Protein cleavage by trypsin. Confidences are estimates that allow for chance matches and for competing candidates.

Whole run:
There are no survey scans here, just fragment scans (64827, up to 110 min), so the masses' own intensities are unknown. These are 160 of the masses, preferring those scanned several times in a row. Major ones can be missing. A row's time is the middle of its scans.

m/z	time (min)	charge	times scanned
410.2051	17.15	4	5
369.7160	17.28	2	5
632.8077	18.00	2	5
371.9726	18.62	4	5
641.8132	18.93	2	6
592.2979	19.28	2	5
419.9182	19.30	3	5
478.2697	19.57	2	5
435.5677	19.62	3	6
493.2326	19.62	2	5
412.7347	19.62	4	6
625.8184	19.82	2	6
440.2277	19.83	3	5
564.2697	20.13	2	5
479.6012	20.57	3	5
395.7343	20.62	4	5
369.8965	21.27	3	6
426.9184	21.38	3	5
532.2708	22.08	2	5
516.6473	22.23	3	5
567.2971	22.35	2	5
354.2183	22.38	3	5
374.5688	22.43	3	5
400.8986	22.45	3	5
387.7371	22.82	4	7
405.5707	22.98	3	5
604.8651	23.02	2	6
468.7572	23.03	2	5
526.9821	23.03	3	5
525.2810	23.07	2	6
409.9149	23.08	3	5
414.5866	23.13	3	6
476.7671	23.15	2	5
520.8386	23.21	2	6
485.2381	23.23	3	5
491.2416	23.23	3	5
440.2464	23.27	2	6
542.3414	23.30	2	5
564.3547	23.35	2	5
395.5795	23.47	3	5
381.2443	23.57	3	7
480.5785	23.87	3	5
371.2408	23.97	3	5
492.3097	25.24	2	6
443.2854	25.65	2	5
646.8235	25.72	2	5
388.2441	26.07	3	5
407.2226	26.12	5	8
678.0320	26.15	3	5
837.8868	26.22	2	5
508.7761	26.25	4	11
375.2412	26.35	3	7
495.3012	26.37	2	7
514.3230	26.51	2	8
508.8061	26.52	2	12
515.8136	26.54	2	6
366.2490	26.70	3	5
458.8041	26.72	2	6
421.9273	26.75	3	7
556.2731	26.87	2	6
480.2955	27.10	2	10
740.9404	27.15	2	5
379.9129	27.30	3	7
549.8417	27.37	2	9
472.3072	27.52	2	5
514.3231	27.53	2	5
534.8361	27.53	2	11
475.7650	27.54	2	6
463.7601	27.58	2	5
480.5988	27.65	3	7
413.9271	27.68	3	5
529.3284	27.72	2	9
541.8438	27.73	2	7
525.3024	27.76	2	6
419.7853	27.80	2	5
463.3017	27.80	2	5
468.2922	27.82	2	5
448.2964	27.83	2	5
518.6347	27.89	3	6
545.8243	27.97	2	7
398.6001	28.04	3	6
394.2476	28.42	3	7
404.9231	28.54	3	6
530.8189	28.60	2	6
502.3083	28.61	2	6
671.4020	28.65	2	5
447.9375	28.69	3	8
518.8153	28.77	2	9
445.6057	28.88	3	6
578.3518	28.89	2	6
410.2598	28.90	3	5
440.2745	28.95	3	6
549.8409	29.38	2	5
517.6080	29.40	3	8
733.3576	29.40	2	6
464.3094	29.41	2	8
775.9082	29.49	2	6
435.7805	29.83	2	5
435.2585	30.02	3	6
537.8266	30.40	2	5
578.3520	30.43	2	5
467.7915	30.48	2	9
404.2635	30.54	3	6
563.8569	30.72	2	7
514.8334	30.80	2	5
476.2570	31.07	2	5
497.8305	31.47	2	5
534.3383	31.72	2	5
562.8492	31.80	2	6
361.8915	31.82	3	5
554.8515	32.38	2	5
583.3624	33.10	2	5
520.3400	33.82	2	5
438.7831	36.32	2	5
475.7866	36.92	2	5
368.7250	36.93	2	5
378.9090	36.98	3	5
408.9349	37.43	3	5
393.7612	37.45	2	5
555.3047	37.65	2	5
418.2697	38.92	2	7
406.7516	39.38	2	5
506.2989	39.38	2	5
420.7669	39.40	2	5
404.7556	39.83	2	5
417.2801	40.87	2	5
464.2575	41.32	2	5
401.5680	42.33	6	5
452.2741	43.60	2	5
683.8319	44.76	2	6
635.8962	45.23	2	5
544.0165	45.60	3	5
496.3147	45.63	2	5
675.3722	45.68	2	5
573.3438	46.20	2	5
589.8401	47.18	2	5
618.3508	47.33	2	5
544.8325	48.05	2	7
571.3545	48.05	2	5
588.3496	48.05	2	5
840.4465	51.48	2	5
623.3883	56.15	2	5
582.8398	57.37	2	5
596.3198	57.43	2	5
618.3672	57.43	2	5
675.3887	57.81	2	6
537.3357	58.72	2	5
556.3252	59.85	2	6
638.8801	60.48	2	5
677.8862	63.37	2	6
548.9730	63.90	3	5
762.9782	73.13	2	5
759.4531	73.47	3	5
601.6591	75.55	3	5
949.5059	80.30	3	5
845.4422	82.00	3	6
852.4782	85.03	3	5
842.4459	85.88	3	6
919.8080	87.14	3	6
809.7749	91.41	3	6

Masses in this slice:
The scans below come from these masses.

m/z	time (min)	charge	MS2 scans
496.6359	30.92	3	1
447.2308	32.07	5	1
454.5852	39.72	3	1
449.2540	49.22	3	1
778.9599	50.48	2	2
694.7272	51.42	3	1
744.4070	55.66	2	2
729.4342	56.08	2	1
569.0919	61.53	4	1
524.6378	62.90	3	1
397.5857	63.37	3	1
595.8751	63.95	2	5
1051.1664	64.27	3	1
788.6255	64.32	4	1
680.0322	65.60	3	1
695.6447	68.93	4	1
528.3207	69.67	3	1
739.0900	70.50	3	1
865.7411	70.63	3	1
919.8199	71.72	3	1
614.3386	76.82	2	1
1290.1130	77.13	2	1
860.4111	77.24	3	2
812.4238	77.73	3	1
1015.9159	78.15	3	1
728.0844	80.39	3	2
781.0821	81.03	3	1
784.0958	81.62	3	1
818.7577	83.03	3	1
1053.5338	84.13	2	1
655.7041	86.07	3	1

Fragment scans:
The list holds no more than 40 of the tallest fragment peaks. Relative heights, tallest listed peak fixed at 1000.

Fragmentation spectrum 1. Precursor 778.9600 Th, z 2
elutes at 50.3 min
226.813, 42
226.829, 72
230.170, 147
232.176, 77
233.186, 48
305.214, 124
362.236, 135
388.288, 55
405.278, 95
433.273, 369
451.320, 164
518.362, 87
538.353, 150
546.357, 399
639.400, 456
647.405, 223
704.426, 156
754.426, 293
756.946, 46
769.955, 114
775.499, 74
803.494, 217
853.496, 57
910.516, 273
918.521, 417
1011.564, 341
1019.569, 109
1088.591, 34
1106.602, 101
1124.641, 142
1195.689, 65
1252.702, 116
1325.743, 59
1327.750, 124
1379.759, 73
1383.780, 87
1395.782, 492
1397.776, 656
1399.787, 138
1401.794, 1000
Possible identities:
1. (tmtpro)-GAITGVDTSK(tmtpro) (prob. 0.99)
Labelled peaks: 451.32 (y1+ +K(tmtpro)), 538.35 (y2+ +S), 639.40 (y3+ +T), 754.43 (y4+ +D), 853.50 (y5+ +V), 910.52 (y6+ +G), 1011.56 (y7+ +T), 1124.64 (y8+ +I), 1195.69 (y9+ +A), 362.24 (b1+ +(tmtpro)-G), 433.27 (b2+ +A), 546.36 (b3+ +I), 647.41 (b4+ +T), 704.43 (b5+ +G), 803.49 (b6+ +V), 918.52 (b7+ +D), 1019.57 (b8+ +T), 1106.60 (b9+ +S), 1088.59 (b9-H2O+), 405.28 (a2+), 518.36 (a3+), 775.50 (a6+), 769.96 (precursor-H2O++), 305.21 (whole tag)

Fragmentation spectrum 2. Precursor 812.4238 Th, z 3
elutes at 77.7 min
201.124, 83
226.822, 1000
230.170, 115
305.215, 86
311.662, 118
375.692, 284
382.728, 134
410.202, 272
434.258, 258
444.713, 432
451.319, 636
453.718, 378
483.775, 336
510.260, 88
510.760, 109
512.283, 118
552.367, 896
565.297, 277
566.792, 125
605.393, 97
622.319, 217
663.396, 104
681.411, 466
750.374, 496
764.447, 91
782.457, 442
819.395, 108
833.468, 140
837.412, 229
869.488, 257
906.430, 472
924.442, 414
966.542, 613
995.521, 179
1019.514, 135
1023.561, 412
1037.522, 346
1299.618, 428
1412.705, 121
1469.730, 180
Possible identities:
1. (tmtpro)-EMGQSSLFDLGPSTETK(tmtpro) (prob. 0.99)
Labelled peaks: 451.32 (y1+ +K(tmtpro)), 552.37 (y2+ +T), 681.41 (y3+ +E), 782.46 (y4+ +T), 869.49 (y5+ +S), 966.54 (y6+ +P), 483.78 (y6++), 1023.56 (y7+ +G), 512.28 (y7++), 434.26 (b1+ +(tmtpro)-E), 565.30 (b2+ +M), 622.32 (b3+ +G), 750.37 (b4+ +Q), 837.41 (b5+ +S), 924.44 (b6+ +S), 1037.52 (b7+ +L), 1299.62 (b9+ +FD), 1412.71 (b10+ +L), 1469.73 (b11+ +G), 663.40 (y3-H2O+), 764.45 (y4-H2O+), 382.73 (y4-H2O++), 819.40 (b5-H2O+), 906.43 (b6-H2O+), 1019.51 (b7-H2O+), 201.12 (int SL), 305.22 (whole tag)

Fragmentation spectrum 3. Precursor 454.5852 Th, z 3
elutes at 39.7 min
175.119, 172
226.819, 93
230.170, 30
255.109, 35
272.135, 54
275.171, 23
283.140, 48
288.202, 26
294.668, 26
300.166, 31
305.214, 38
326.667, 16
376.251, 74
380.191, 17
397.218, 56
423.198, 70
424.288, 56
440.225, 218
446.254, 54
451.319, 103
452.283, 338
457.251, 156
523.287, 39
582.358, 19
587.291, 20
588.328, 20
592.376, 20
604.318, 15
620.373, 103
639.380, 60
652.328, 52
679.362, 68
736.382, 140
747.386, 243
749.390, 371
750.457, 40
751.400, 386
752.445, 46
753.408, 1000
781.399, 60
Possible identities:
1. (tmtpro)-AM(ox)EAGMK(tmtpro) (prob. 0.90)
Labelled peaks: 451.32 (y1+ +K(tmtpro)), 582.36 (y2+ +M), 639.38 (y3+ +G), 376.25 (b1+ +(tmtpro)-A), 523.29 (b2+ +M(ox)), 652.33 (b3+ +E), 588.33 (b3-CH4SO+), 305.21 (whole tag)

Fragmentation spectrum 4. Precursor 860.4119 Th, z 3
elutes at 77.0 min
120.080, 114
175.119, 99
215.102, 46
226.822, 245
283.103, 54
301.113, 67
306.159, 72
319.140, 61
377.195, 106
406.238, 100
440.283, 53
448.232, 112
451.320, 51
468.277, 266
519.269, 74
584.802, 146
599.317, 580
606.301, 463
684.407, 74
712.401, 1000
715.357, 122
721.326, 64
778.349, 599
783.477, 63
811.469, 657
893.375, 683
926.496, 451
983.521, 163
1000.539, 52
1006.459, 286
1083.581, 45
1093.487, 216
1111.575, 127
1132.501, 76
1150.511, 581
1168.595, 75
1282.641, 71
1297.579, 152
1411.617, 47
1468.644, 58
Possible identities:
1. (tmtpro)-YMLVDGQGNFGSIDGDSAAAMR (prob. 0.99)
Labelled peaks: 175.12 (y1+ +R), 306.16 (y2+ +M), 377.20 (y3+ +A), 448.23 (y4+ +A), 519.27 (y5+ +A), 606.30 (y6+ +S), 721.33 (y7+ +D), 778.35 (y8+ +G), 893.38 (y9+ +D), 1006.46 (y10+ +I), 1093.49 (y11+ +S), 1150.51 (y12+ +G), 1297.58 (y13+ +F), 1411.62 (y14+ +N), 1468.64 (y15+ +G), 468.28 (b1+ +(tmtpro)-Y), 599.32 (b2+ +M), 712.40 (b3+ +L), 811.47 (b4+ +V), 926.50 (b5+ +D), 983.52 (b6+ +G), 1111.58 (b7+ +Q), 1168.60 (b8+ +G), 1282.64 (b9+ +N), 1132.50 (y12-H2O+), 440.28 (a1+), 684.41 (a3+), 783.48 (a4+), 1083.58 (a7+), 215.10 (int VD), 301.11 (int DGQ), 319.14 (int GNF), 120.08 (Imm-F)

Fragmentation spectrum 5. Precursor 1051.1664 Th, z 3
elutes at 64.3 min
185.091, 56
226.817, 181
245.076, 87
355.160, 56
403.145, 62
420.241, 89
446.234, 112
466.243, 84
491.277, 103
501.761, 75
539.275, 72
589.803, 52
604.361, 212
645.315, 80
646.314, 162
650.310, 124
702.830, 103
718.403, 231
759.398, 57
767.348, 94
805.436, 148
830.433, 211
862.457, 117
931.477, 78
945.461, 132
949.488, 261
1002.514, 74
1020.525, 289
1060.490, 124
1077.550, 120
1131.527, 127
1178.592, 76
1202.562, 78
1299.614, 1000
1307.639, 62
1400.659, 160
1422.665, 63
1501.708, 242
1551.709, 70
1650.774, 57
Possible identities:
1. (tmtpro)-DALNSGSAGTEDEVTTPAADN(deam)AIAEAAER (prob. 0.99)
Labelled peaks: 446.23 (y4+), 646.31 (y6+ +AE), 759.40 (y7+ +I), 830.43 (y8+ +A), 945.46 (y9+ +N(deam)), 1060.49 (y10+ +D), 1131.53 (y11+ +A), 1202.56 (y12+ +A), 1299.61 (y13+ +P), 650.31 (y13++), 1400.66 (y14+ +T), 1501.71 (y15+ +T), 420.24 (b1+ +(tmtpro)-D), 491.28 (b2+ +A), 604.36 (b3+ +L), 718.40 (b4+ +N), 805.44 (b5+ +S), 862.46 (b6+ +G), 949.49 (b7+ +S), 1020.53 (b8+ +A), 1077.55 (b9+ +G), 1178.59 (b10+ +T), 1307.64 (b11+ +E), 1422.67 (b12+ +D), 1551.71 (b13+ +E), 1650.77 (b14+ +V), 931.48 (b7-H2O+), 1002.51 (b8-H2O+), 245.08 (int ED), 355.16 (int PAAD), 403.15 (int GTED)

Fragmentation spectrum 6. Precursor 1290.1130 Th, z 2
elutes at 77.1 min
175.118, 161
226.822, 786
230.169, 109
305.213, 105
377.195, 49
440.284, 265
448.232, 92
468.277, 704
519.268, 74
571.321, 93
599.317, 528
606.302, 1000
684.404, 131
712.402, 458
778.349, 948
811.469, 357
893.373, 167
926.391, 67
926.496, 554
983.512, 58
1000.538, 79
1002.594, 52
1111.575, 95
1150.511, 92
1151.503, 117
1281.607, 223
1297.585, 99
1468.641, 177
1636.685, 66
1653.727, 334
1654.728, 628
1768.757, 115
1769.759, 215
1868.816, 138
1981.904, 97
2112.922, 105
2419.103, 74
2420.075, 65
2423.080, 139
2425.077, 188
Same neutral mass as scan 4, in a different charge state and at about the same time. Shared peaks include that scan's y4+, y5+, y6+, y8+, y9+, y12+, y13+ and y15+.
Possible identities:
1. (tmtpro)-YMLVDGQGNFGSIDGDSAAAMR (prob. 0.99)
Labelled peaks: 175.12 (y1+ +R), 377.20 (y3+ +AM), 448.23 (y4+ +A), 519.27 (y5+ +A), 606.30 (y6+ +S), 778.35 (y8+ +GD), 893.37 (y9+ +D), 1150.51 (y12+ +GSI), 1297.59 (y13+ +F), 1468.64 (y15+ +GN), 1653.73 (y17+ +GQ), 1768.76 (y18+ +D), 468.28 (b1+ +(tmtpro)-Y), 599.32 (b2+ +M), 712.40 (b3+ +L), 811.47 (b4+ +V), 926.50 (b5+ +D), 983.51 (b6+ +G), 1111.58 (b7+ +Q), 1636.69 (y17-NH3+), 440.28 (a1+), 571.32 (a2+), 684.40 (a3+), 1281.61 (precursor-NH3++), 305.21 (whole tag), 1654.73 (y17+ isotope), 1769.76 (y18+ isotope)

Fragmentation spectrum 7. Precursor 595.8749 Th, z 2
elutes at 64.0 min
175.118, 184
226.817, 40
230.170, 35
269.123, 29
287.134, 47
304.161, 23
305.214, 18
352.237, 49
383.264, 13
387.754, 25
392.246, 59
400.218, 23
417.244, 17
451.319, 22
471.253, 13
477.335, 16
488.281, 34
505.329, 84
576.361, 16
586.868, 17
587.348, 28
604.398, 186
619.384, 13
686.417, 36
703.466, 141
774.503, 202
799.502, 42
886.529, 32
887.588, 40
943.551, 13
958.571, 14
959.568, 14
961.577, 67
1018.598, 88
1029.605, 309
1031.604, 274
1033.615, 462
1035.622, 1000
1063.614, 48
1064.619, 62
Possible identities:
1. (tmtpro)-SIVVAIER (prob. 0.99)
Labelled peaks: 175.12 (y1+ +R), 304.16 (y2+ +E), 417.24 (y3+ +I), 488.28 (y4+ +A), 587.35 (y5+ +V), 686.42 (y6+ +V), 799.50 (y7+ +I), 392.25 (b1+ +(tmtpro)-S), 505.33 (b2+ +I), 604.40 (b3+ +V), 703.47 (b4+ +V), 774.50 (b5+ +A), 887.59 (b6+ +I), 287.13 (y2-NH3+), 400.22 (y3-NH3+), 471.25 (y4-NH3+), 477.34 (a2+), 586.87 (precursor-H2O++), 383.26 (int IVVA), 305.21 (whole tag)

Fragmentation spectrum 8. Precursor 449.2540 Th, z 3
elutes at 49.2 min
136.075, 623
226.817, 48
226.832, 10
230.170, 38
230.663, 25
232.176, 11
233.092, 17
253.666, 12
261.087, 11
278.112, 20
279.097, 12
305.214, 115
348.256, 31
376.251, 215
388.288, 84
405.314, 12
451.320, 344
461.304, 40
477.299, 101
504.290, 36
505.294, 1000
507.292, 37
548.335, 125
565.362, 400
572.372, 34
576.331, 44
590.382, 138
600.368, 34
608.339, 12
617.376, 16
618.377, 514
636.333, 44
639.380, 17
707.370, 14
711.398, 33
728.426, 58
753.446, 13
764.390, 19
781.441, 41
Compared with scan 3, this peptide measures about 15.99 Da lighter. Shared peaks include scan 3's b1+, y1+ and y3+. Moved by the same mass: that scan's b2+ to 507.29, b3+ to 636.33.
Possible identities:
1. (tmtpro)-AMEAGMK(tmtpro) (prob. 0.99)
Labelled peaks: 451.32 (y1+ +K(tmtpro)), 639.38 (y3+ +GM), 376.25 (b1+ +(tmtpro)-A), 507.29 (b2+ +M), 636.33 (b3+ +E), 707.37 (b4+ +A), 764.39 (b5+ +G), 348.26 (a1+), 608.34 (a3+), 305.21 (whole tag)

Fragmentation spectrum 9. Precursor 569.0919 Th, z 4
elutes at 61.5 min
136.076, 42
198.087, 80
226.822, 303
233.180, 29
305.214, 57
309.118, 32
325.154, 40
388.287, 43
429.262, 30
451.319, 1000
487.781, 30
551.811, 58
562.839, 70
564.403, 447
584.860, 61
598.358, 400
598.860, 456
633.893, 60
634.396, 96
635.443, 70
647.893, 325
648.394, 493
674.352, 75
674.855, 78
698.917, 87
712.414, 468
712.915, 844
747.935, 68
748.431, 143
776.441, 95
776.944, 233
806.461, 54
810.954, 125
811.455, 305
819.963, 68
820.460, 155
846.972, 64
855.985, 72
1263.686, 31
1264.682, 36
Possible identities:
1. (tmtpro)-VEPARPVAAVEAGSALK(tmtpro) (prob. 0.99)
Labelled peaks: 451.32 (y1+ +K(tmtpro)), 564.40 (y2+ +L), 635.44 (y3+ +A), 429.26 (b5++), 562.84 (b8++ +PVA), 598.36 (b9++ +A), 647.89 (b10++ +V), 712.41 (b11++ +E), 747.94 (b12++ +A), 776.44 (b13++ +G), 819.96 (b14++ +S), 810.95 (b14-H2O++), 846.97 (b15-NH3++), 305.21 (whole tag), 598.86 (b9++ isotope), 648.39 (b10++ isotope)

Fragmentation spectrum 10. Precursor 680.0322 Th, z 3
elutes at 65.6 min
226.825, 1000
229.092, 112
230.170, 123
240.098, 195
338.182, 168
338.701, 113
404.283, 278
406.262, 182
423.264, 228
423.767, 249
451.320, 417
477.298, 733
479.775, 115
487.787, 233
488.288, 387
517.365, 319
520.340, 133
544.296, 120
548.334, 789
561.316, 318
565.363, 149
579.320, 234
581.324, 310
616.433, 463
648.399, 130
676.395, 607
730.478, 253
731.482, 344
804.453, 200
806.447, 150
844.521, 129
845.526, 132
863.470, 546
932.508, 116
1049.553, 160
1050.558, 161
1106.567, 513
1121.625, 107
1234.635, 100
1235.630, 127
Possible identities:
1. (tmtpro)-TAAQQQGWGNIQIYR (prob. 0.99)
Labelled peaks: 338.18 (y2+ +YR), 579.32 (y4+ +QI), 806.45 (y6+ +NI), 863.47 (y7+ +G), 1049.55 (y8+ +W), 1106.57 (y9+ +G), 1234.64 (y10+ +Q), 406.26 (b1+ +(tmtpro)-T), 477.30 (b2+ +A), 548.33 (b3+ +A), 676.40 (b4+ +Q), 804.45 (b5+ +Q), 932.51 (b6+ +Q), 561.32 (y4-H2O+), 520.34 (a3+), 648.40 (a4+), 1050.56 (y8+ isotope), 1235.63 (y10+ isotope)

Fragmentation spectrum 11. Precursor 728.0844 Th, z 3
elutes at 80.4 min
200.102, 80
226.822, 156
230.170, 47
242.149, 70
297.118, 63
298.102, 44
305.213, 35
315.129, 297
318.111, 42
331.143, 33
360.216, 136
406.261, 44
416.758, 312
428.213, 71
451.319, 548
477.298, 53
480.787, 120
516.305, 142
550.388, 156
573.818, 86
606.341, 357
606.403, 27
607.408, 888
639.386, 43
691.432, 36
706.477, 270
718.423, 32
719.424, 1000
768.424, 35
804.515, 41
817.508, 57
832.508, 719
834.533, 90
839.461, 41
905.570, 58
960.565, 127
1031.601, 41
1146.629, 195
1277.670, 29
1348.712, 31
Possible identities:
1. (tmtpro)-TAELIQADMAQVGVK(tmtpro) (prob. 0.99)
Labelled peaks: 451.32 (y1+ +K(tmtpro)), 550.39 (y2+ +V), 607.41 (y3+ +G), 706.48 (y4+ +V), 834.53 (y5+ +Q), 905.57 (y6+ +A), 406.26 (b1+ +(tmtpro)-T), 477.30 (b2+ +A), 606.34 (b3+ +E), 719.42 (b4+ +L), 832.51 (b5+ +I), 960.57 (b6+ +Q), 1031.60 (b7+ +A), 1146.63 (b8+ +D), 1277.67 (b9+ +M), 1348.71 (b10+ +A), 817.51 (y5-NH3+), 691.43 (a4+), 804.52 (a5+), 200.10 (int QA), 242.15 (int IQ), 315.13 (int QAD), 318.11 (int ADM), 331.14 (int MAQ), 428.21 (int IQAD), 305.21 (whole tag)

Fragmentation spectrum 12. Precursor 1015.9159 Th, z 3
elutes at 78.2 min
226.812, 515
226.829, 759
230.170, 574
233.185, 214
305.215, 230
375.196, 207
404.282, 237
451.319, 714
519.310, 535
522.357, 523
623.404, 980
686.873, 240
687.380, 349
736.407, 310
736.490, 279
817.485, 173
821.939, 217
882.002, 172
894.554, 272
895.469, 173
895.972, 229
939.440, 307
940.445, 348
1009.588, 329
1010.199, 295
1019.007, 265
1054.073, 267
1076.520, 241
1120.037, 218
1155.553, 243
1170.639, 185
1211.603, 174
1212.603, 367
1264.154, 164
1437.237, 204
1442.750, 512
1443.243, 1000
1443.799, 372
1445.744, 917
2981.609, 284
Possible identities:
1. (tmtpro)-EYK(tmtpro)K(tmtpro)GDEIAAVVLQVDAER (prob. 0.90)
Labelled peaks: 375.20 (y3+ +AER), 1170.64 (y11+), 817.49 (b6++), 882.00 (b7++ +E), 1009.59 (b10++ +IAA), 305.22 (whole tag)

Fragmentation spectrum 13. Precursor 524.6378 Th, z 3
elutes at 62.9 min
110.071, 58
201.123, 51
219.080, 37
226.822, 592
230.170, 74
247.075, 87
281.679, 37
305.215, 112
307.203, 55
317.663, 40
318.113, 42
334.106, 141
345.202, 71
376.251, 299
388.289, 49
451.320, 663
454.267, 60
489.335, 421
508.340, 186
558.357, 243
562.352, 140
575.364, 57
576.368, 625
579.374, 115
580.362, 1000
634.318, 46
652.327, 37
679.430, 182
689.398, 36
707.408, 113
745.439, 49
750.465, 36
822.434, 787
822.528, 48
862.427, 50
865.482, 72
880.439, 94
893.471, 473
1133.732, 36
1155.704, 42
Possible identities:
1. (tmtpro)-ALSMDAVQ(deam)K(tmtpro) (prob. 0.99)
Labelled peaks: 451.32 (y1+ +K(tmtpro)), 580.36 (y2+ +Q(deam)), 679.43 (y3+ +V), 750.47 (y4+ +A), 376.25 (b1+ +(tmtpro)-A), 489.34 (b2+ +L), 576.37 (b3+ +S), 707.41 (b4+ +M), 822.43 (b5+ +D), 893.47 (b6+ +A), 562.35 (y2-H2O+), 558.36 (b3-H2O+), 689.40 (b4-H2O+), 865.48 (a6+), 201.12 (int LS), 219.08 (int SM), 247.08 (int MD), 318.11 (int MDA), 334.11 (int SMD), 305.22 (whole tag)

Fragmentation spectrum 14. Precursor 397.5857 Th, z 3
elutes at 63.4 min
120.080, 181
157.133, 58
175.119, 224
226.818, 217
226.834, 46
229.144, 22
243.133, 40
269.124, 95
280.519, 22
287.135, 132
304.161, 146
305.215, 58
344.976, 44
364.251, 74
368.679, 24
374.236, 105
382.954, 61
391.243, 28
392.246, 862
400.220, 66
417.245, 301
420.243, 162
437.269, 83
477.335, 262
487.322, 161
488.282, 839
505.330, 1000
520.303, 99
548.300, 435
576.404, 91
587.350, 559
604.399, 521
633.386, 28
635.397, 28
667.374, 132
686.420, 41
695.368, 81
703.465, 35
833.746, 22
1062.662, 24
The same neutral mass as scan 7, in a different charge state. The peaks in common include scan 7's b3+, b4+, y1+, y2+, y3+, y4+, y5+ and y6+.
Possible identities:
1. (tmtpro)-SIVVAIER (prob. 0.99)
Labelled peaks: 175.12 (y1+ +R), 304.16 (y2+ +E), 417.25 (y3+ +I), 488.28 (y4+ +A), 587.35 (y5+ +V), 686.42 (y6+ +V), 392.25 (b1+ +(tmtpro)-S), 505.33 (b2+ +I), 604.40 (b3+ +V), 703.47 (b4+ +V), 287.14 (y2-NH3+), 400.22 (y3-NH3+), 487.32 (b2-H2O+), 364.25 (a1+), 477.34 (a2+), 576.40 (a3+), 243.13 (int IE), 305.22 (whole tag)

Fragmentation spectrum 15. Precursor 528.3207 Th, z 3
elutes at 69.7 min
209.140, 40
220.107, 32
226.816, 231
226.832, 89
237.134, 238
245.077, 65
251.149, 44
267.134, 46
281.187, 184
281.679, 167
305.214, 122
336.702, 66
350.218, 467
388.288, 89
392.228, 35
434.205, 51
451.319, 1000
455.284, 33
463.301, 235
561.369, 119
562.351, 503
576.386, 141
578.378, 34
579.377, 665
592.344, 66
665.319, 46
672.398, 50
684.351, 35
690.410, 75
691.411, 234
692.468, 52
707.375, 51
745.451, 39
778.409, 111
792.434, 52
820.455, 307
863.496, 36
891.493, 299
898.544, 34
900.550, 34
Possible identities:
1. VHLLLDEALQK(tmtpro) (prob. 0.99)
Labelled peaks: 451.32 (y1+ +K(tmtpro)), 579.38 (y2+ +Q), 237.13 (b2+ +VH), 350.22 (b3+ +L), 463.30 (b4+ +L), 576.39 (b5+ +L), 691.41 (b6+ +D), 820.46 (b7+ +E), 891.49 (b8+ +A), 561.37 (y2-H2O+), 562.35 (y2-NH3+), 281.68 (y2-NH3++), 209.14 (a2+), 863.50 (a8+), 245.08 (int DE), 251.15 (int HL), 455.28 (int LLLD), 305.21 (whole tag)

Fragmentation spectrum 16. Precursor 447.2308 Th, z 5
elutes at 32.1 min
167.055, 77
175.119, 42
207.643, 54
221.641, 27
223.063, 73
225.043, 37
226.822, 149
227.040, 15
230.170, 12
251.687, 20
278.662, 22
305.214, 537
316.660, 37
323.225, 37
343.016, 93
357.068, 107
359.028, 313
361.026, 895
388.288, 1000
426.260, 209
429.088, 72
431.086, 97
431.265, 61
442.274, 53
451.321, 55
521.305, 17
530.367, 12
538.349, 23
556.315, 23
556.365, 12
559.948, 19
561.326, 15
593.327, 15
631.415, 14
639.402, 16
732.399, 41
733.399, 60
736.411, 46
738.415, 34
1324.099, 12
Possible identities: unidentified

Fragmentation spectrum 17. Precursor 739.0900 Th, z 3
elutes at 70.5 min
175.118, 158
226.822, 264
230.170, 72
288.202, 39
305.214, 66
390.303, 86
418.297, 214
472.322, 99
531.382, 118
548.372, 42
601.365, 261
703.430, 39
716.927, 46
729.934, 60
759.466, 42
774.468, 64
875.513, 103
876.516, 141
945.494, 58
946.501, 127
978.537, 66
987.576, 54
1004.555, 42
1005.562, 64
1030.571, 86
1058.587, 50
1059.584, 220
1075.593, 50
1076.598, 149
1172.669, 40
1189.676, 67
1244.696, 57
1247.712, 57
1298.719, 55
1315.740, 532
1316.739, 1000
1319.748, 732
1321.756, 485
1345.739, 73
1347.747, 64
Possible identities:
1. (tmtpro)-NNILVELHPVDESK(tmtpro) (prob. 0.60)
2. (tmtpro)-IIAGEIQARAEQVDAAVR selected as M+1 (prob. 0.05)
3. anything else (prob. 0.35)
More than one sequence is compatible with the scan.
Labelled peaks (top candidate): 978.54 (y6+), 759.47 (b4+), 987.58 (b6+ +VE), 1316.74 (b9-H2O+), 305.21 (whole tag)
Another precursor seems to contribute: (tmtpro)-LITQDEAILR [z=2] - 175.12 (y1+), 288.20 (y2+), 472.32 (y4+), 531.38 (b2+), 601.37 (y5+), 875.51 (b5+), 945.49 (y8+), 1004.56 (b6+), 1058.59 (y9+), 1075.59 (b7+)

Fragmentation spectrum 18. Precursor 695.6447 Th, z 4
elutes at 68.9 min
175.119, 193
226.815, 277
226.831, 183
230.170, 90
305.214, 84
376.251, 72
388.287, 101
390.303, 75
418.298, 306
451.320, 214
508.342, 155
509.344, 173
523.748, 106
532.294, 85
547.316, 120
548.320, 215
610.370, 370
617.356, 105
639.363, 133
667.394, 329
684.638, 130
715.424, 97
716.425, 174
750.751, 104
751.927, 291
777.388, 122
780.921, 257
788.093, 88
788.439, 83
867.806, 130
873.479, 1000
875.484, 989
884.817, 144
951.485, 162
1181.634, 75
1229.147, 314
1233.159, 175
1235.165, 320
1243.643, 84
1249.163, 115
Possible identities:
1. (tmtpro)-IPNYRDLTPADEQK(tmtpro)LLER (prob. 0.90)
Labelled peaks: 175.12 (y1+ +R), 610.37 (y7++), 751.93 (y10++ +PAD), 1181.63 (y17++), 788.09 (y17+++), 418.30 (b1+ +(tmtpro)-I), 532.29 (b6++), 639.36 (b8++ +LT), 780.92 (b11++ +PAD), 750.75 (b14+++ +EQK(tmtpro)), 788.44 (b15+++ +L), 390.30 (a1+), 305.21 (whole tag)

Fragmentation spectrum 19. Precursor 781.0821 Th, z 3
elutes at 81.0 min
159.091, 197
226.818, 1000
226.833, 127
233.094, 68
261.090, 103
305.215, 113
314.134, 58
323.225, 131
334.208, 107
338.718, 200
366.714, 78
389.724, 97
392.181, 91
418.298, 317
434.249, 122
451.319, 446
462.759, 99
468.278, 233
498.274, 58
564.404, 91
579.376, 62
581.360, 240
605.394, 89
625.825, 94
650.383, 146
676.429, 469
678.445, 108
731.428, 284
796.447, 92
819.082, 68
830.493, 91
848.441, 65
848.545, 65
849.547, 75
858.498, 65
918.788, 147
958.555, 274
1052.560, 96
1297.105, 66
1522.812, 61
Possible identities:
1. (tmtpro)-IPTDVQWFDGSDPQK(tmtpro) (prob. 0.99)
Labelled peaks: 451.32 (y1+ +K(tmtpro)), 579.38 (y2+ +Q), 676.43 (y3+ +P), 338.72 (y3++), 418.30 (b1+ +(tmtpro)-I), 731.43 (b4+ +PTD), 830.49 (b5+ +V), 958.56 (b6+ +Q), 314.13 (int PTD), 159.09 (Imm-W), 305.22 (whole tag)

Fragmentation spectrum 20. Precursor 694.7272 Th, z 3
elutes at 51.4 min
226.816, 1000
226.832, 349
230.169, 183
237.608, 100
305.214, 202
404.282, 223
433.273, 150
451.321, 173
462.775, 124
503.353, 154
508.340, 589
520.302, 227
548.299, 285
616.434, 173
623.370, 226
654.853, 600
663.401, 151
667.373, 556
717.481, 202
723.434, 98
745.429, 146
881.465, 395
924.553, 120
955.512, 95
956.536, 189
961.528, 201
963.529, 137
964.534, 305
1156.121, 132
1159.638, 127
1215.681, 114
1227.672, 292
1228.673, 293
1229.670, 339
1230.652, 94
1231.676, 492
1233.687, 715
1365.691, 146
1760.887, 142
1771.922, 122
Possible identities:
1. (tmtpro)-VVLTPNDDTK(tmtpro)ESR (prob. 0.90)
Labelled peaks: 462.78 (y5++), 1365.69 (y9+), 404.28 (b1+ +(tmtpro)-V), 503.35 (b2+ +V), 616.43 (b3+ +L), 717.48 (b4+ +T), 305.21 (whole tag)
Another precursor seems to contribute: (tmtpro)-QSFVDGK(tmtpro) [z=2] - 451.32 (y1+), 508.34 (y2+), 520.30 (b2+), 623.37 (y3+), 667.37 (b3+), 881.47 (b5+), 956.54 (y6+)

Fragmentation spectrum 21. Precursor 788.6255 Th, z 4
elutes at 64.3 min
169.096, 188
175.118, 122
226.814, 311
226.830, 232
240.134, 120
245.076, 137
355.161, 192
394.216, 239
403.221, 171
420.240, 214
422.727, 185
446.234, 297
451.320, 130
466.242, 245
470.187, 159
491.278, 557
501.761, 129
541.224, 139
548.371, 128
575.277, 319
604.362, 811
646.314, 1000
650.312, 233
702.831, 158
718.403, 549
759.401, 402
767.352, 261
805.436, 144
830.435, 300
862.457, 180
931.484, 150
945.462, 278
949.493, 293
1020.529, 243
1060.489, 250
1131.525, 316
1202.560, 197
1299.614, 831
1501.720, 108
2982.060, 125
Same neutral mass as scan 5, in a different charge state and at about the same time. Recurring here: that scan's y8+, y9+, y10+, y11+, y12+, y13+, y13++ and y15+.
Possible identities:
1. (tmtpro)-DALNSGSAGTEDEVTTPAADN(deam)AIAEAAER (prob. 0.99)
Labelled peaks: 175.12 (y1+ +R), 446.23 (y4+ +AAE), 575.28 (y5+ +E), 646.31 (y6+ +A), 759.40 (y7+ +I), 830.44 (y8+ +A), 945.46 (y9+ +N(deam)), 1060.49 (y10+ +D), 1131.53 (y11+ +A), 1202.56 (y12+ +A), 1299.61 (y13+ +P), 650.31 (y13++), 1501.72 (y15+ +TT), 420.24 (b1+ +(tmtpro)-D), 491.28 (b2+ +A), 604.36 (b3+ +L), 718.40 (b4+ +N), 805.44 (b5+ +S), 862.46 (b6+ +G), 949.49 (b7+ +S), 1020.53 (b8+ +A), 931.48 (b7-H2O+), 169.10 (int PA), 240.13 (int PAA), 245.08 (int ED), 355.16 (int PAAD), 470.19 (int PAADN(deam)), 541.22 (int PAADN(deam)A)

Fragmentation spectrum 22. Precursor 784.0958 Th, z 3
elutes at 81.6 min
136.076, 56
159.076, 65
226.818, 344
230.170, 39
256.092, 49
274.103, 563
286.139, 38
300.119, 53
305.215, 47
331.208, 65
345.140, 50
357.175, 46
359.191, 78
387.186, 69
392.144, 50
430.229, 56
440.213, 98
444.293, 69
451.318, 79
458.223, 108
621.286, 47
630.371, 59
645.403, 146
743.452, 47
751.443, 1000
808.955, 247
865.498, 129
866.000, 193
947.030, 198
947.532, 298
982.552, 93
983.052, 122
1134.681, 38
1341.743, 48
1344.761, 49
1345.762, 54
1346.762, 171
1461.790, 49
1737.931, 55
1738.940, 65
Possible identities:
1. TGDLAYIDPDK(tmtpro)NLWIVGR (prob. 0.99)
Labelled peaks: 331.21 (y3+ +VGR), 444.29 (y4+ +I), 630.37 (y5+ +W), 743.45 (y6+ +L), 645.40 (y8++ +K(tmtpro)N), 751.44 (y10++ +PD), 808.96 (y11++ +D), 865.50 (y12++ +I), 947.03 (y13++ +Y), 982.55 (y14++ +A), 159.08 (b2+ +TG), 274.10 (b3+ +D), 387.19 (b4+ +L), 458.22 (b5+ +A), 621.29 (b6+ +Y), 256.09 (b3-H2O+), 440.21 (b5-H2O+), 359.19 (a4+), 430.23 (a5+), 286.14 (int GDL), 357.18 (int GDLA), 136.08 (Imm-Y), 305.22 (whole tag), 866.00 (y12++ isotope), 947.53 (y13++ isotope), 983.05 (y14++ isotope)

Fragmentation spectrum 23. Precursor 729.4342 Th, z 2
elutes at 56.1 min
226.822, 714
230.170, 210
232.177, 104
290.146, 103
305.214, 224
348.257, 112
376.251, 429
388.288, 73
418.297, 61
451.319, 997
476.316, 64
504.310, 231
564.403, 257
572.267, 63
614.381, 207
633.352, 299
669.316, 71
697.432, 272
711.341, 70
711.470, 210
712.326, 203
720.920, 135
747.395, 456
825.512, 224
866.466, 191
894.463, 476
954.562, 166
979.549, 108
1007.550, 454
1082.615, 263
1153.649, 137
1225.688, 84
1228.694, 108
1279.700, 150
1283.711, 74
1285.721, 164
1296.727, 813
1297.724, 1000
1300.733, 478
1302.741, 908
Possible identities:
1. (tmtpro)-AQENFIK(tmtpro) (prob. 0.99)
Labelled peaks: 451.32 (y1+ +K(tmtpro)), 564.40 (y2+ +I), 711.47 (y3+ +F), 825.51 (y4+ +N), 954.56 (y5+ +E), 1082.62 (y6+ +Q), 376.25 (b1+ +(tmtpro)-A), 504.31 (b2+ +Q), 633.35 (b3+ +E), 747.40 (b4+ +N), 894.46 (b5+ +F), 1007.55 (b6+ +I), 348.26 (a1+), 476.32 (a2+), 866.47 (a5+), 979.55 (a6+), 720.92 (precursor-NH3++), 305.21 (whole tag)

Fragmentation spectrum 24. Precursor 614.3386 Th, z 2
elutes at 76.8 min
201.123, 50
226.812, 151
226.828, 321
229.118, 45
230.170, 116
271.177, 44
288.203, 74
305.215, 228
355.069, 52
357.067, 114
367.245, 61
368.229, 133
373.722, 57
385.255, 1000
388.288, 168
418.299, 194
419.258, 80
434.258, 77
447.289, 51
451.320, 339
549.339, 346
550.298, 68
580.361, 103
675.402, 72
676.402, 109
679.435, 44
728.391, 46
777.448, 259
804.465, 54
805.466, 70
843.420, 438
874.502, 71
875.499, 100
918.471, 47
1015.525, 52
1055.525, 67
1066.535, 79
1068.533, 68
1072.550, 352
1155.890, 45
Possible identities:
1. (tmtpro)-EFFDPLR (prob. 0.85)
2. anything else (prob. 0.15)
Labelled peaks: 288.20 (y2+ +LR), 385.26 (y3+ +P), 434.26 (b1+ +(tmtpro)-E), 728.39 (b3+ +FF), 843.42 (b4+ +D), 271.18 (y2-NH3+), 367.25 (y3-H2O+), 368.23 (y3-NH3+), 305.22 (whole tag)

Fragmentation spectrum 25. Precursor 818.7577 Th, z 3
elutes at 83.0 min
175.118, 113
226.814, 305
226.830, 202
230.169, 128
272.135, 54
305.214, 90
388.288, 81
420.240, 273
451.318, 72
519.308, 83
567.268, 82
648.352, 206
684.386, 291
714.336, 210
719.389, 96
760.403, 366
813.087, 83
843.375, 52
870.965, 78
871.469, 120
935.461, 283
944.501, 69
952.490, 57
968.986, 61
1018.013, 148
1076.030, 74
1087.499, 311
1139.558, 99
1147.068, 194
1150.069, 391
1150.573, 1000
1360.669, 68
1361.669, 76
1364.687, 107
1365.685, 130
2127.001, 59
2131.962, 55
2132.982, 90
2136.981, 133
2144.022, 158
Possible identities:
1. (tmtpro)-DVEATDK(tmtpro)PFEFFMNR (prob. 0.99)
Labelled peaks: 175.12 (y1+ +R), 567.27 (y4+ +FMN), 714.34 (y5+ +F), 843.38 (y6+ +E), 1087.50 (y8+ +PF), 760.40 (y9++ +K(tmtpro)), 1018.01 (y14++), 420.24 (b1+ +(tmtpro)-D), 519.31 (b2+ +V), 648.35 (b3+ +E), 719.39 (b4+ +A), 935.46 (b6+ +TD), 684.39 (b7++ +K(tmtpro)), 870.97 (b10++ +PFE), 944.50 (b11++ +F), 272.14 (y2-NH3+), 813.09 (precursor-NH3+++), 305.21 (whole tag), 871.47 (b10++ isotope)

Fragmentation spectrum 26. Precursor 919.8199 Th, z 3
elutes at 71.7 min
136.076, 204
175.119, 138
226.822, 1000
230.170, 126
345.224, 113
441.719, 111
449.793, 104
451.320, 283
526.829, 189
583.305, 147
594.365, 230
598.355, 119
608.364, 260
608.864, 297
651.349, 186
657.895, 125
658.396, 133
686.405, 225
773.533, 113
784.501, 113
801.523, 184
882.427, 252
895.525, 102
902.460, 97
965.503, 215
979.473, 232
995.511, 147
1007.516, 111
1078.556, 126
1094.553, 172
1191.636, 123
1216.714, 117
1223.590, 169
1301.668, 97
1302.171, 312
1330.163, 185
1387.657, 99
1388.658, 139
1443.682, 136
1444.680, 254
Possible identities:
1. (tmtpro)-RLVGAPPGYVGYEEGGYLTEAVR (prob. 0.99)
Labelled peaks: 175.12 (y1+ +R), 345.22 (y3+ +AV), 965.50 (y9+), 1094.55 (y10+ +E), 1223.59 (y11+ +E), 1443.68 (y13+ +GY), 801.52 (b5+), 449.79 (b6++ +P), 526.83 (b8++ +PG), 608.36 (b9++ +Y), 657.90 (b10++ +V), 686.41 (b11++ +G), 784.50 (b5-NH3+), 773.53 (a5+), 136.08 (Imm-Y), 608.86 (b9++ isotope), 658.40 (b10++ isotope)

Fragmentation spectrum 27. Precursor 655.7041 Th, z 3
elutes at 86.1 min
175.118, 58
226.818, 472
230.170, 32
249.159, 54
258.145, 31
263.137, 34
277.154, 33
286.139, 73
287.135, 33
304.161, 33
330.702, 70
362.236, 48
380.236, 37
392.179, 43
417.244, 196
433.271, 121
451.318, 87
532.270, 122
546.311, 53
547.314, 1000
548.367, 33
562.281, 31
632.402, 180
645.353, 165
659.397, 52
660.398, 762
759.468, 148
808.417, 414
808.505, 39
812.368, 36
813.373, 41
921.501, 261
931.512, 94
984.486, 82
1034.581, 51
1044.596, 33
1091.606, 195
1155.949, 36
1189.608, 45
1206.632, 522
Possible identities:
1. (tmtpro)-GANLVN(deam)GLLYIDLER (prob. 0.99)
Labelled peaks: 175.12 (y1+ +R), 304.16 (y2+ +E), 417.24 (y3+ +L), 532.27 (y4+ +D), 645.35 (y5+ +I), 808.42 (y6+ +Y), 921.50 (y7+ +L), 1034.58 (y8+ +L), 1091.61 (y9+ +G), 546.31 (y9++), 1206.63 (y10+ +N(deam)), 362.24 (b1+ +(tmtpro)-G), 433.27 (b2+ +A), 547.31 (b3+ +N), 660.40 (b4+ +L), 759.47 (b5+ +V), 931.51 (b7+ +N(deam)G), 1044.60 (b8+ +L), 287.14 (y2-NH3+), 1189.61 (y10-NH3+), 632.40 (a4+), 249.16 (int LY-CO), 277.15 (int LY), 286.14 (int N(deam)GL), 392.18 (int YID)

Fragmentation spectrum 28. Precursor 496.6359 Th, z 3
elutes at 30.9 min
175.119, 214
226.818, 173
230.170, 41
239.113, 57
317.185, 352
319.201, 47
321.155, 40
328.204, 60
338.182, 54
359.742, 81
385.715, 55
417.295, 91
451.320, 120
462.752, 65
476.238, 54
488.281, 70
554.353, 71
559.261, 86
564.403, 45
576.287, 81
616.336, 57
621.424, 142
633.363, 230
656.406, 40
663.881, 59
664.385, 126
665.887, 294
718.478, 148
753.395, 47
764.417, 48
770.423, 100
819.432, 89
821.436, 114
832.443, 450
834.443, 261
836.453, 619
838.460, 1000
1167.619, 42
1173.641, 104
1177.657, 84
Possible identities:
1. (tmtpro)-RGDHPGIK(tmtpro) (prob. 0.99)
Labelled peaks: 451.32 (y1+ +K(tmtpro)), 564.40 (y2+ +I), 621.42 (y3+ +G), 718.48 (y4+ +P), 359.74 (y4++), 633.36 (b3+ +(tmtpro)-RGD), 317.19 (b3++), 770.42 (b4+ +H), 385.72 (b4++), 462.75 (b6++ +PG), 616.34 (b3-NH3+), 753.40 (b4-NH3+)

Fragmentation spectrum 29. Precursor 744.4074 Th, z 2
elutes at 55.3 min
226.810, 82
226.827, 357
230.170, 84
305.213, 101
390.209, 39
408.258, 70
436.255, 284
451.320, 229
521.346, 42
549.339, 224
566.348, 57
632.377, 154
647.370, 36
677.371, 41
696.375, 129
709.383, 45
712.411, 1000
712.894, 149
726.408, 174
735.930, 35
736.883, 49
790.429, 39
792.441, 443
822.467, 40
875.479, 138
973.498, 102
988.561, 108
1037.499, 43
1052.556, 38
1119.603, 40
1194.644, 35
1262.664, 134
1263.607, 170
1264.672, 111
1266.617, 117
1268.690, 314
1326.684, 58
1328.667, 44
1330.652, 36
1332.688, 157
Possible identities:
1. (tmtpro)-MLM(ox)PEDK(tmtpro) (prob. 0.99)
Labelled peaks: 451.32 (y1+ +K(tmtpro)), 566.35 (y2+ +D), 792.44 (y4+ +PE), 1052.56 (y6+ +LM(ox)), 436.26 (b1+ +(tmtpro)-M), 549.34 (b2+ +L), 696.38 (b3+ +M(ox)), 1037.50 (b6+ +PED), 875.48 (y5-CH4SO+), 988.56 (y6-CH4SO+), 632.38 (b3-CH4SO+), 973.50 (b6-CH4SO+), 408.26 (a1+), 521.35 (a2+), 712.41 (precursor-CH4SO++), 305.21 (whole tag)

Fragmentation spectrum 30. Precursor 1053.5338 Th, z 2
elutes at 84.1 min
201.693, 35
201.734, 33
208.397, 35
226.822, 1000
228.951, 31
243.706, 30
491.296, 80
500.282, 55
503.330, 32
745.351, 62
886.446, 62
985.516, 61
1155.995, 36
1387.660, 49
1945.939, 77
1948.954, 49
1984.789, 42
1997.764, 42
Possible identities:
1. (tmtpro)-WVESWEVSPMAPVER (prob. 0.90)
Labelled peaks: 500.28 (y4+), 886.45 (y8+), 985.52 (y9+ +V), 1387.66 (y12+ +SWE), 491.30 (b1+ +(tmtpro)-W)

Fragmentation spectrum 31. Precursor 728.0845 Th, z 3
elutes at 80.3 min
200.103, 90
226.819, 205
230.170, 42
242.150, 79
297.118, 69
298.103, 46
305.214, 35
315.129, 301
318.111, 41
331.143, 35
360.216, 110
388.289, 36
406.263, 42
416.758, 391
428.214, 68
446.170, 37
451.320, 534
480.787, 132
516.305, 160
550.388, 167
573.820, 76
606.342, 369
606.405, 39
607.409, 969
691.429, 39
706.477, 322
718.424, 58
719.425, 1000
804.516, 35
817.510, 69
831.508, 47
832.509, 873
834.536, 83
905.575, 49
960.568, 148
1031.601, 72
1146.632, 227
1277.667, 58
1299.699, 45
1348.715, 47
Same precursor as scan 11 and at about the same time. Shared peaks include that scan's b9+, b10+, y1+, y2+, y3+, y4+, y5+ and y6+.
Possible identities:
1. (tmtpro)-TAELIQADMAQVGVK(tmtpro) (prob. 0.99)
Labelled peaks: 451.32 (y1+ +K(tmtpro)), 550.39 (y2+ +V), 607.41 (y3+ +G), 706.48 (y4+ +V), 834.54 (y5+ +Q), 905.58 (y6+ +A), 406.26 (b1+ +(tmtpro)-T), 606.34 (b3+ +AE), 719.43 (b4+ +L), 832.51 (b5+ +I), 960.57 (b6+ +Q), 1031.60 (b7+ +A), 1146.63 (b8+ +D), 1277.67 (b9+ +M), 1348.72 (b10+ +A), 817.51 (y5-NH3+), 691.43 (a4+), 804.52 (a5+), 200.10 (int QA), 242.15 (int IQ), 315.13 (int QAD), 318.11 (int ADM), 331.14 (int MAQ), 428.21 (int IQAD), 446.17 (int QADM), 305.21 (whole tag)

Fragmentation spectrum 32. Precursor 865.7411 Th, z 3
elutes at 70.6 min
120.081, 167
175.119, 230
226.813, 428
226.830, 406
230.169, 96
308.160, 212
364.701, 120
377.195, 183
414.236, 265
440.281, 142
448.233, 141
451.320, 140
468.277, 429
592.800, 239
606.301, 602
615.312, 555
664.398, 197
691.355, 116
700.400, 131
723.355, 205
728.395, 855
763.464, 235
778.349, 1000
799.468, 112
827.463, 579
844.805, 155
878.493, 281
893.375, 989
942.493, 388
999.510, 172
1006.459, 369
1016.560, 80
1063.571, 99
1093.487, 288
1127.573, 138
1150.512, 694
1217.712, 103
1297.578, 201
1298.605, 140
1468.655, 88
Against scan 4, this peptide measures about 15.99 Da heavier. Recurring here: scan 4's y6+, y8+, y9+, y10+, y11+, y12+, y13+ and y15+. Shifted by that mass: scan 4's b2+ to 615.31, b3+ to 728.40, b4+ to 827.46, b5+ to 942.49, b6+ to 999.51.
Possible identities:
1. (tmtpro)-YM(ox)LVDGQGNFGSIDGDSAAAMR (prob. 0.99)
Labelled peaks: 175.12 (y1+ +R), 377.20 (y3+ +AM), 448.23 (y4+ +A), 606.30 (y6+ +SA), 778.35 (y8+ +GD), 893.38 (y9+ +D), 1006.46 (y10+ +I), 1093.49 (y11+ +S), 1150.51 (y12+ +G), 1297.58 (y13+ +F), 1468.66 (y15+ +GN), 468.28 (b1+ +(tmtpro)-Y), 615.31 (b2+ +M(ox)), 728.40 (b3+ +L), 827.46 (b4+ +V), 942.49 (b5+ +D), 999.51 (b6+ +G), 1127.57 (b7+ +Q), 664.40 (b3-CH4SO+), 763.46 (b4-CH4SO+), 878.49 (b5-CH4SO+), 1063.57 (b7-CH4SO+), 440.28 (a1+), 700.40 (a3+), 799.47 (a4+), 120.08 (Imm-F)

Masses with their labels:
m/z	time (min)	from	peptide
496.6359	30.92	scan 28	(tmtpro)-RGDHPGIK(tmtpro)
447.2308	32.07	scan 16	unknown
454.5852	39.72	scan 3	(tmtpro)-AM(ox)EAGMK(tmtpro)
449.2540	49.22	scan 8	(tmtpro)-AMEAGMK(tmtpro)
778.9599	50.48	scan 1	(tmtpro)-GAITGVDTSK(tmtpro)
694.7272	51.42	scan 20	(tmtpro)-VVLTPNDDTK(tmtpro)ESR
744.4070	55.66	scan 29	(tmtpro)-MLM(ox)PEDK(tmtpro)
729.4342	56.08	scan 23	(tmtpro)-AQENFIK(tmtpro)
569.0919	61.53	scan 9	(tmtpro)-VEPARPVAAVEAGSALK(tmtpro)
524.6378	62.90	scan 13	(tmtpro)-ALSMDAVQ(deam)K(tmtpro)
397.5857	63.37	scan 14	(tmtpro)-SIVVAIER
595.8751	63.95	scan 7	(tmtpro)-SIVVAIER
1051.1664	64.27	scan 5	(tmtpro)-DALNSGSAGTEDEVTTPAADN(deam)AIAEAAER
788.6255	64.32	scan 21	(tmtpro)-DALNSGSAGTEDEVTTPAADN(deam)AIAEAAER
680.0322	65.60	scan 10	(tmtpro)-TAAQQQGWGNIQIYR
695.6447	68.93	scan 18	(tmtpro)-IPNYRDLTPADEQK(tmtpro)LLER
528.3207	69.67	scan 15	VHLLLDEALQK(tmtpro)
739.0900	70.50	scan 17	(tmtpro)-NNILVELHPVDESK(tmtpro) (uncertain)
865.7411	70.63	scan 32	(tmtpro)-YM(ox)LVDGQGNFGSIDGDSAAAMR
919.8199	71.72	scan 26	(tmtpro)-RLVGAPPGYVGYEEGGYLTEAVR
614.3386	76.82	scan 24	(tmtpro)-EFFDPLR
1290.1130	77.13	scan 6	(tmtpro)-YMLVDGQGNFGSIDGDSAAAMR
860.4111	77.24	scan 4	(tmtpro)-YMLVDGQGNFGSIDGDSAAAMR
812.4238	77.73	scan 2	(tmtpro)-EMGQSSLFDLGPSTETK(tmtpro)
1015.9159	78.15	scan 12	(tmtpro)-EYK(tmtpro)K(tmtpro)GDEIAAVVLQVDAER
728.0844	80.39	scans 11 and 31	(tmtpro)-TAELIQADMAQVGVK(tmtpro)
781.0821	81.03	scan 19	(tmtpro)-IPTDVQWFDGSDPQK(tmtpro)
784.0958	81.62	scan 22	TGDLAYIDPDK(tmtpro)NLWIVGR
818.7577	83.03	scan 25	(tmtpro)-DVEATDK(tmtpro)PFEFFMNR
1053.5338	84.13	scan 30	(tmtpro)-WVESWEVSPMAPVER
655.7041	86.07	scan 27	(tmtpro)-GANLVN(deam)GLLYIDLER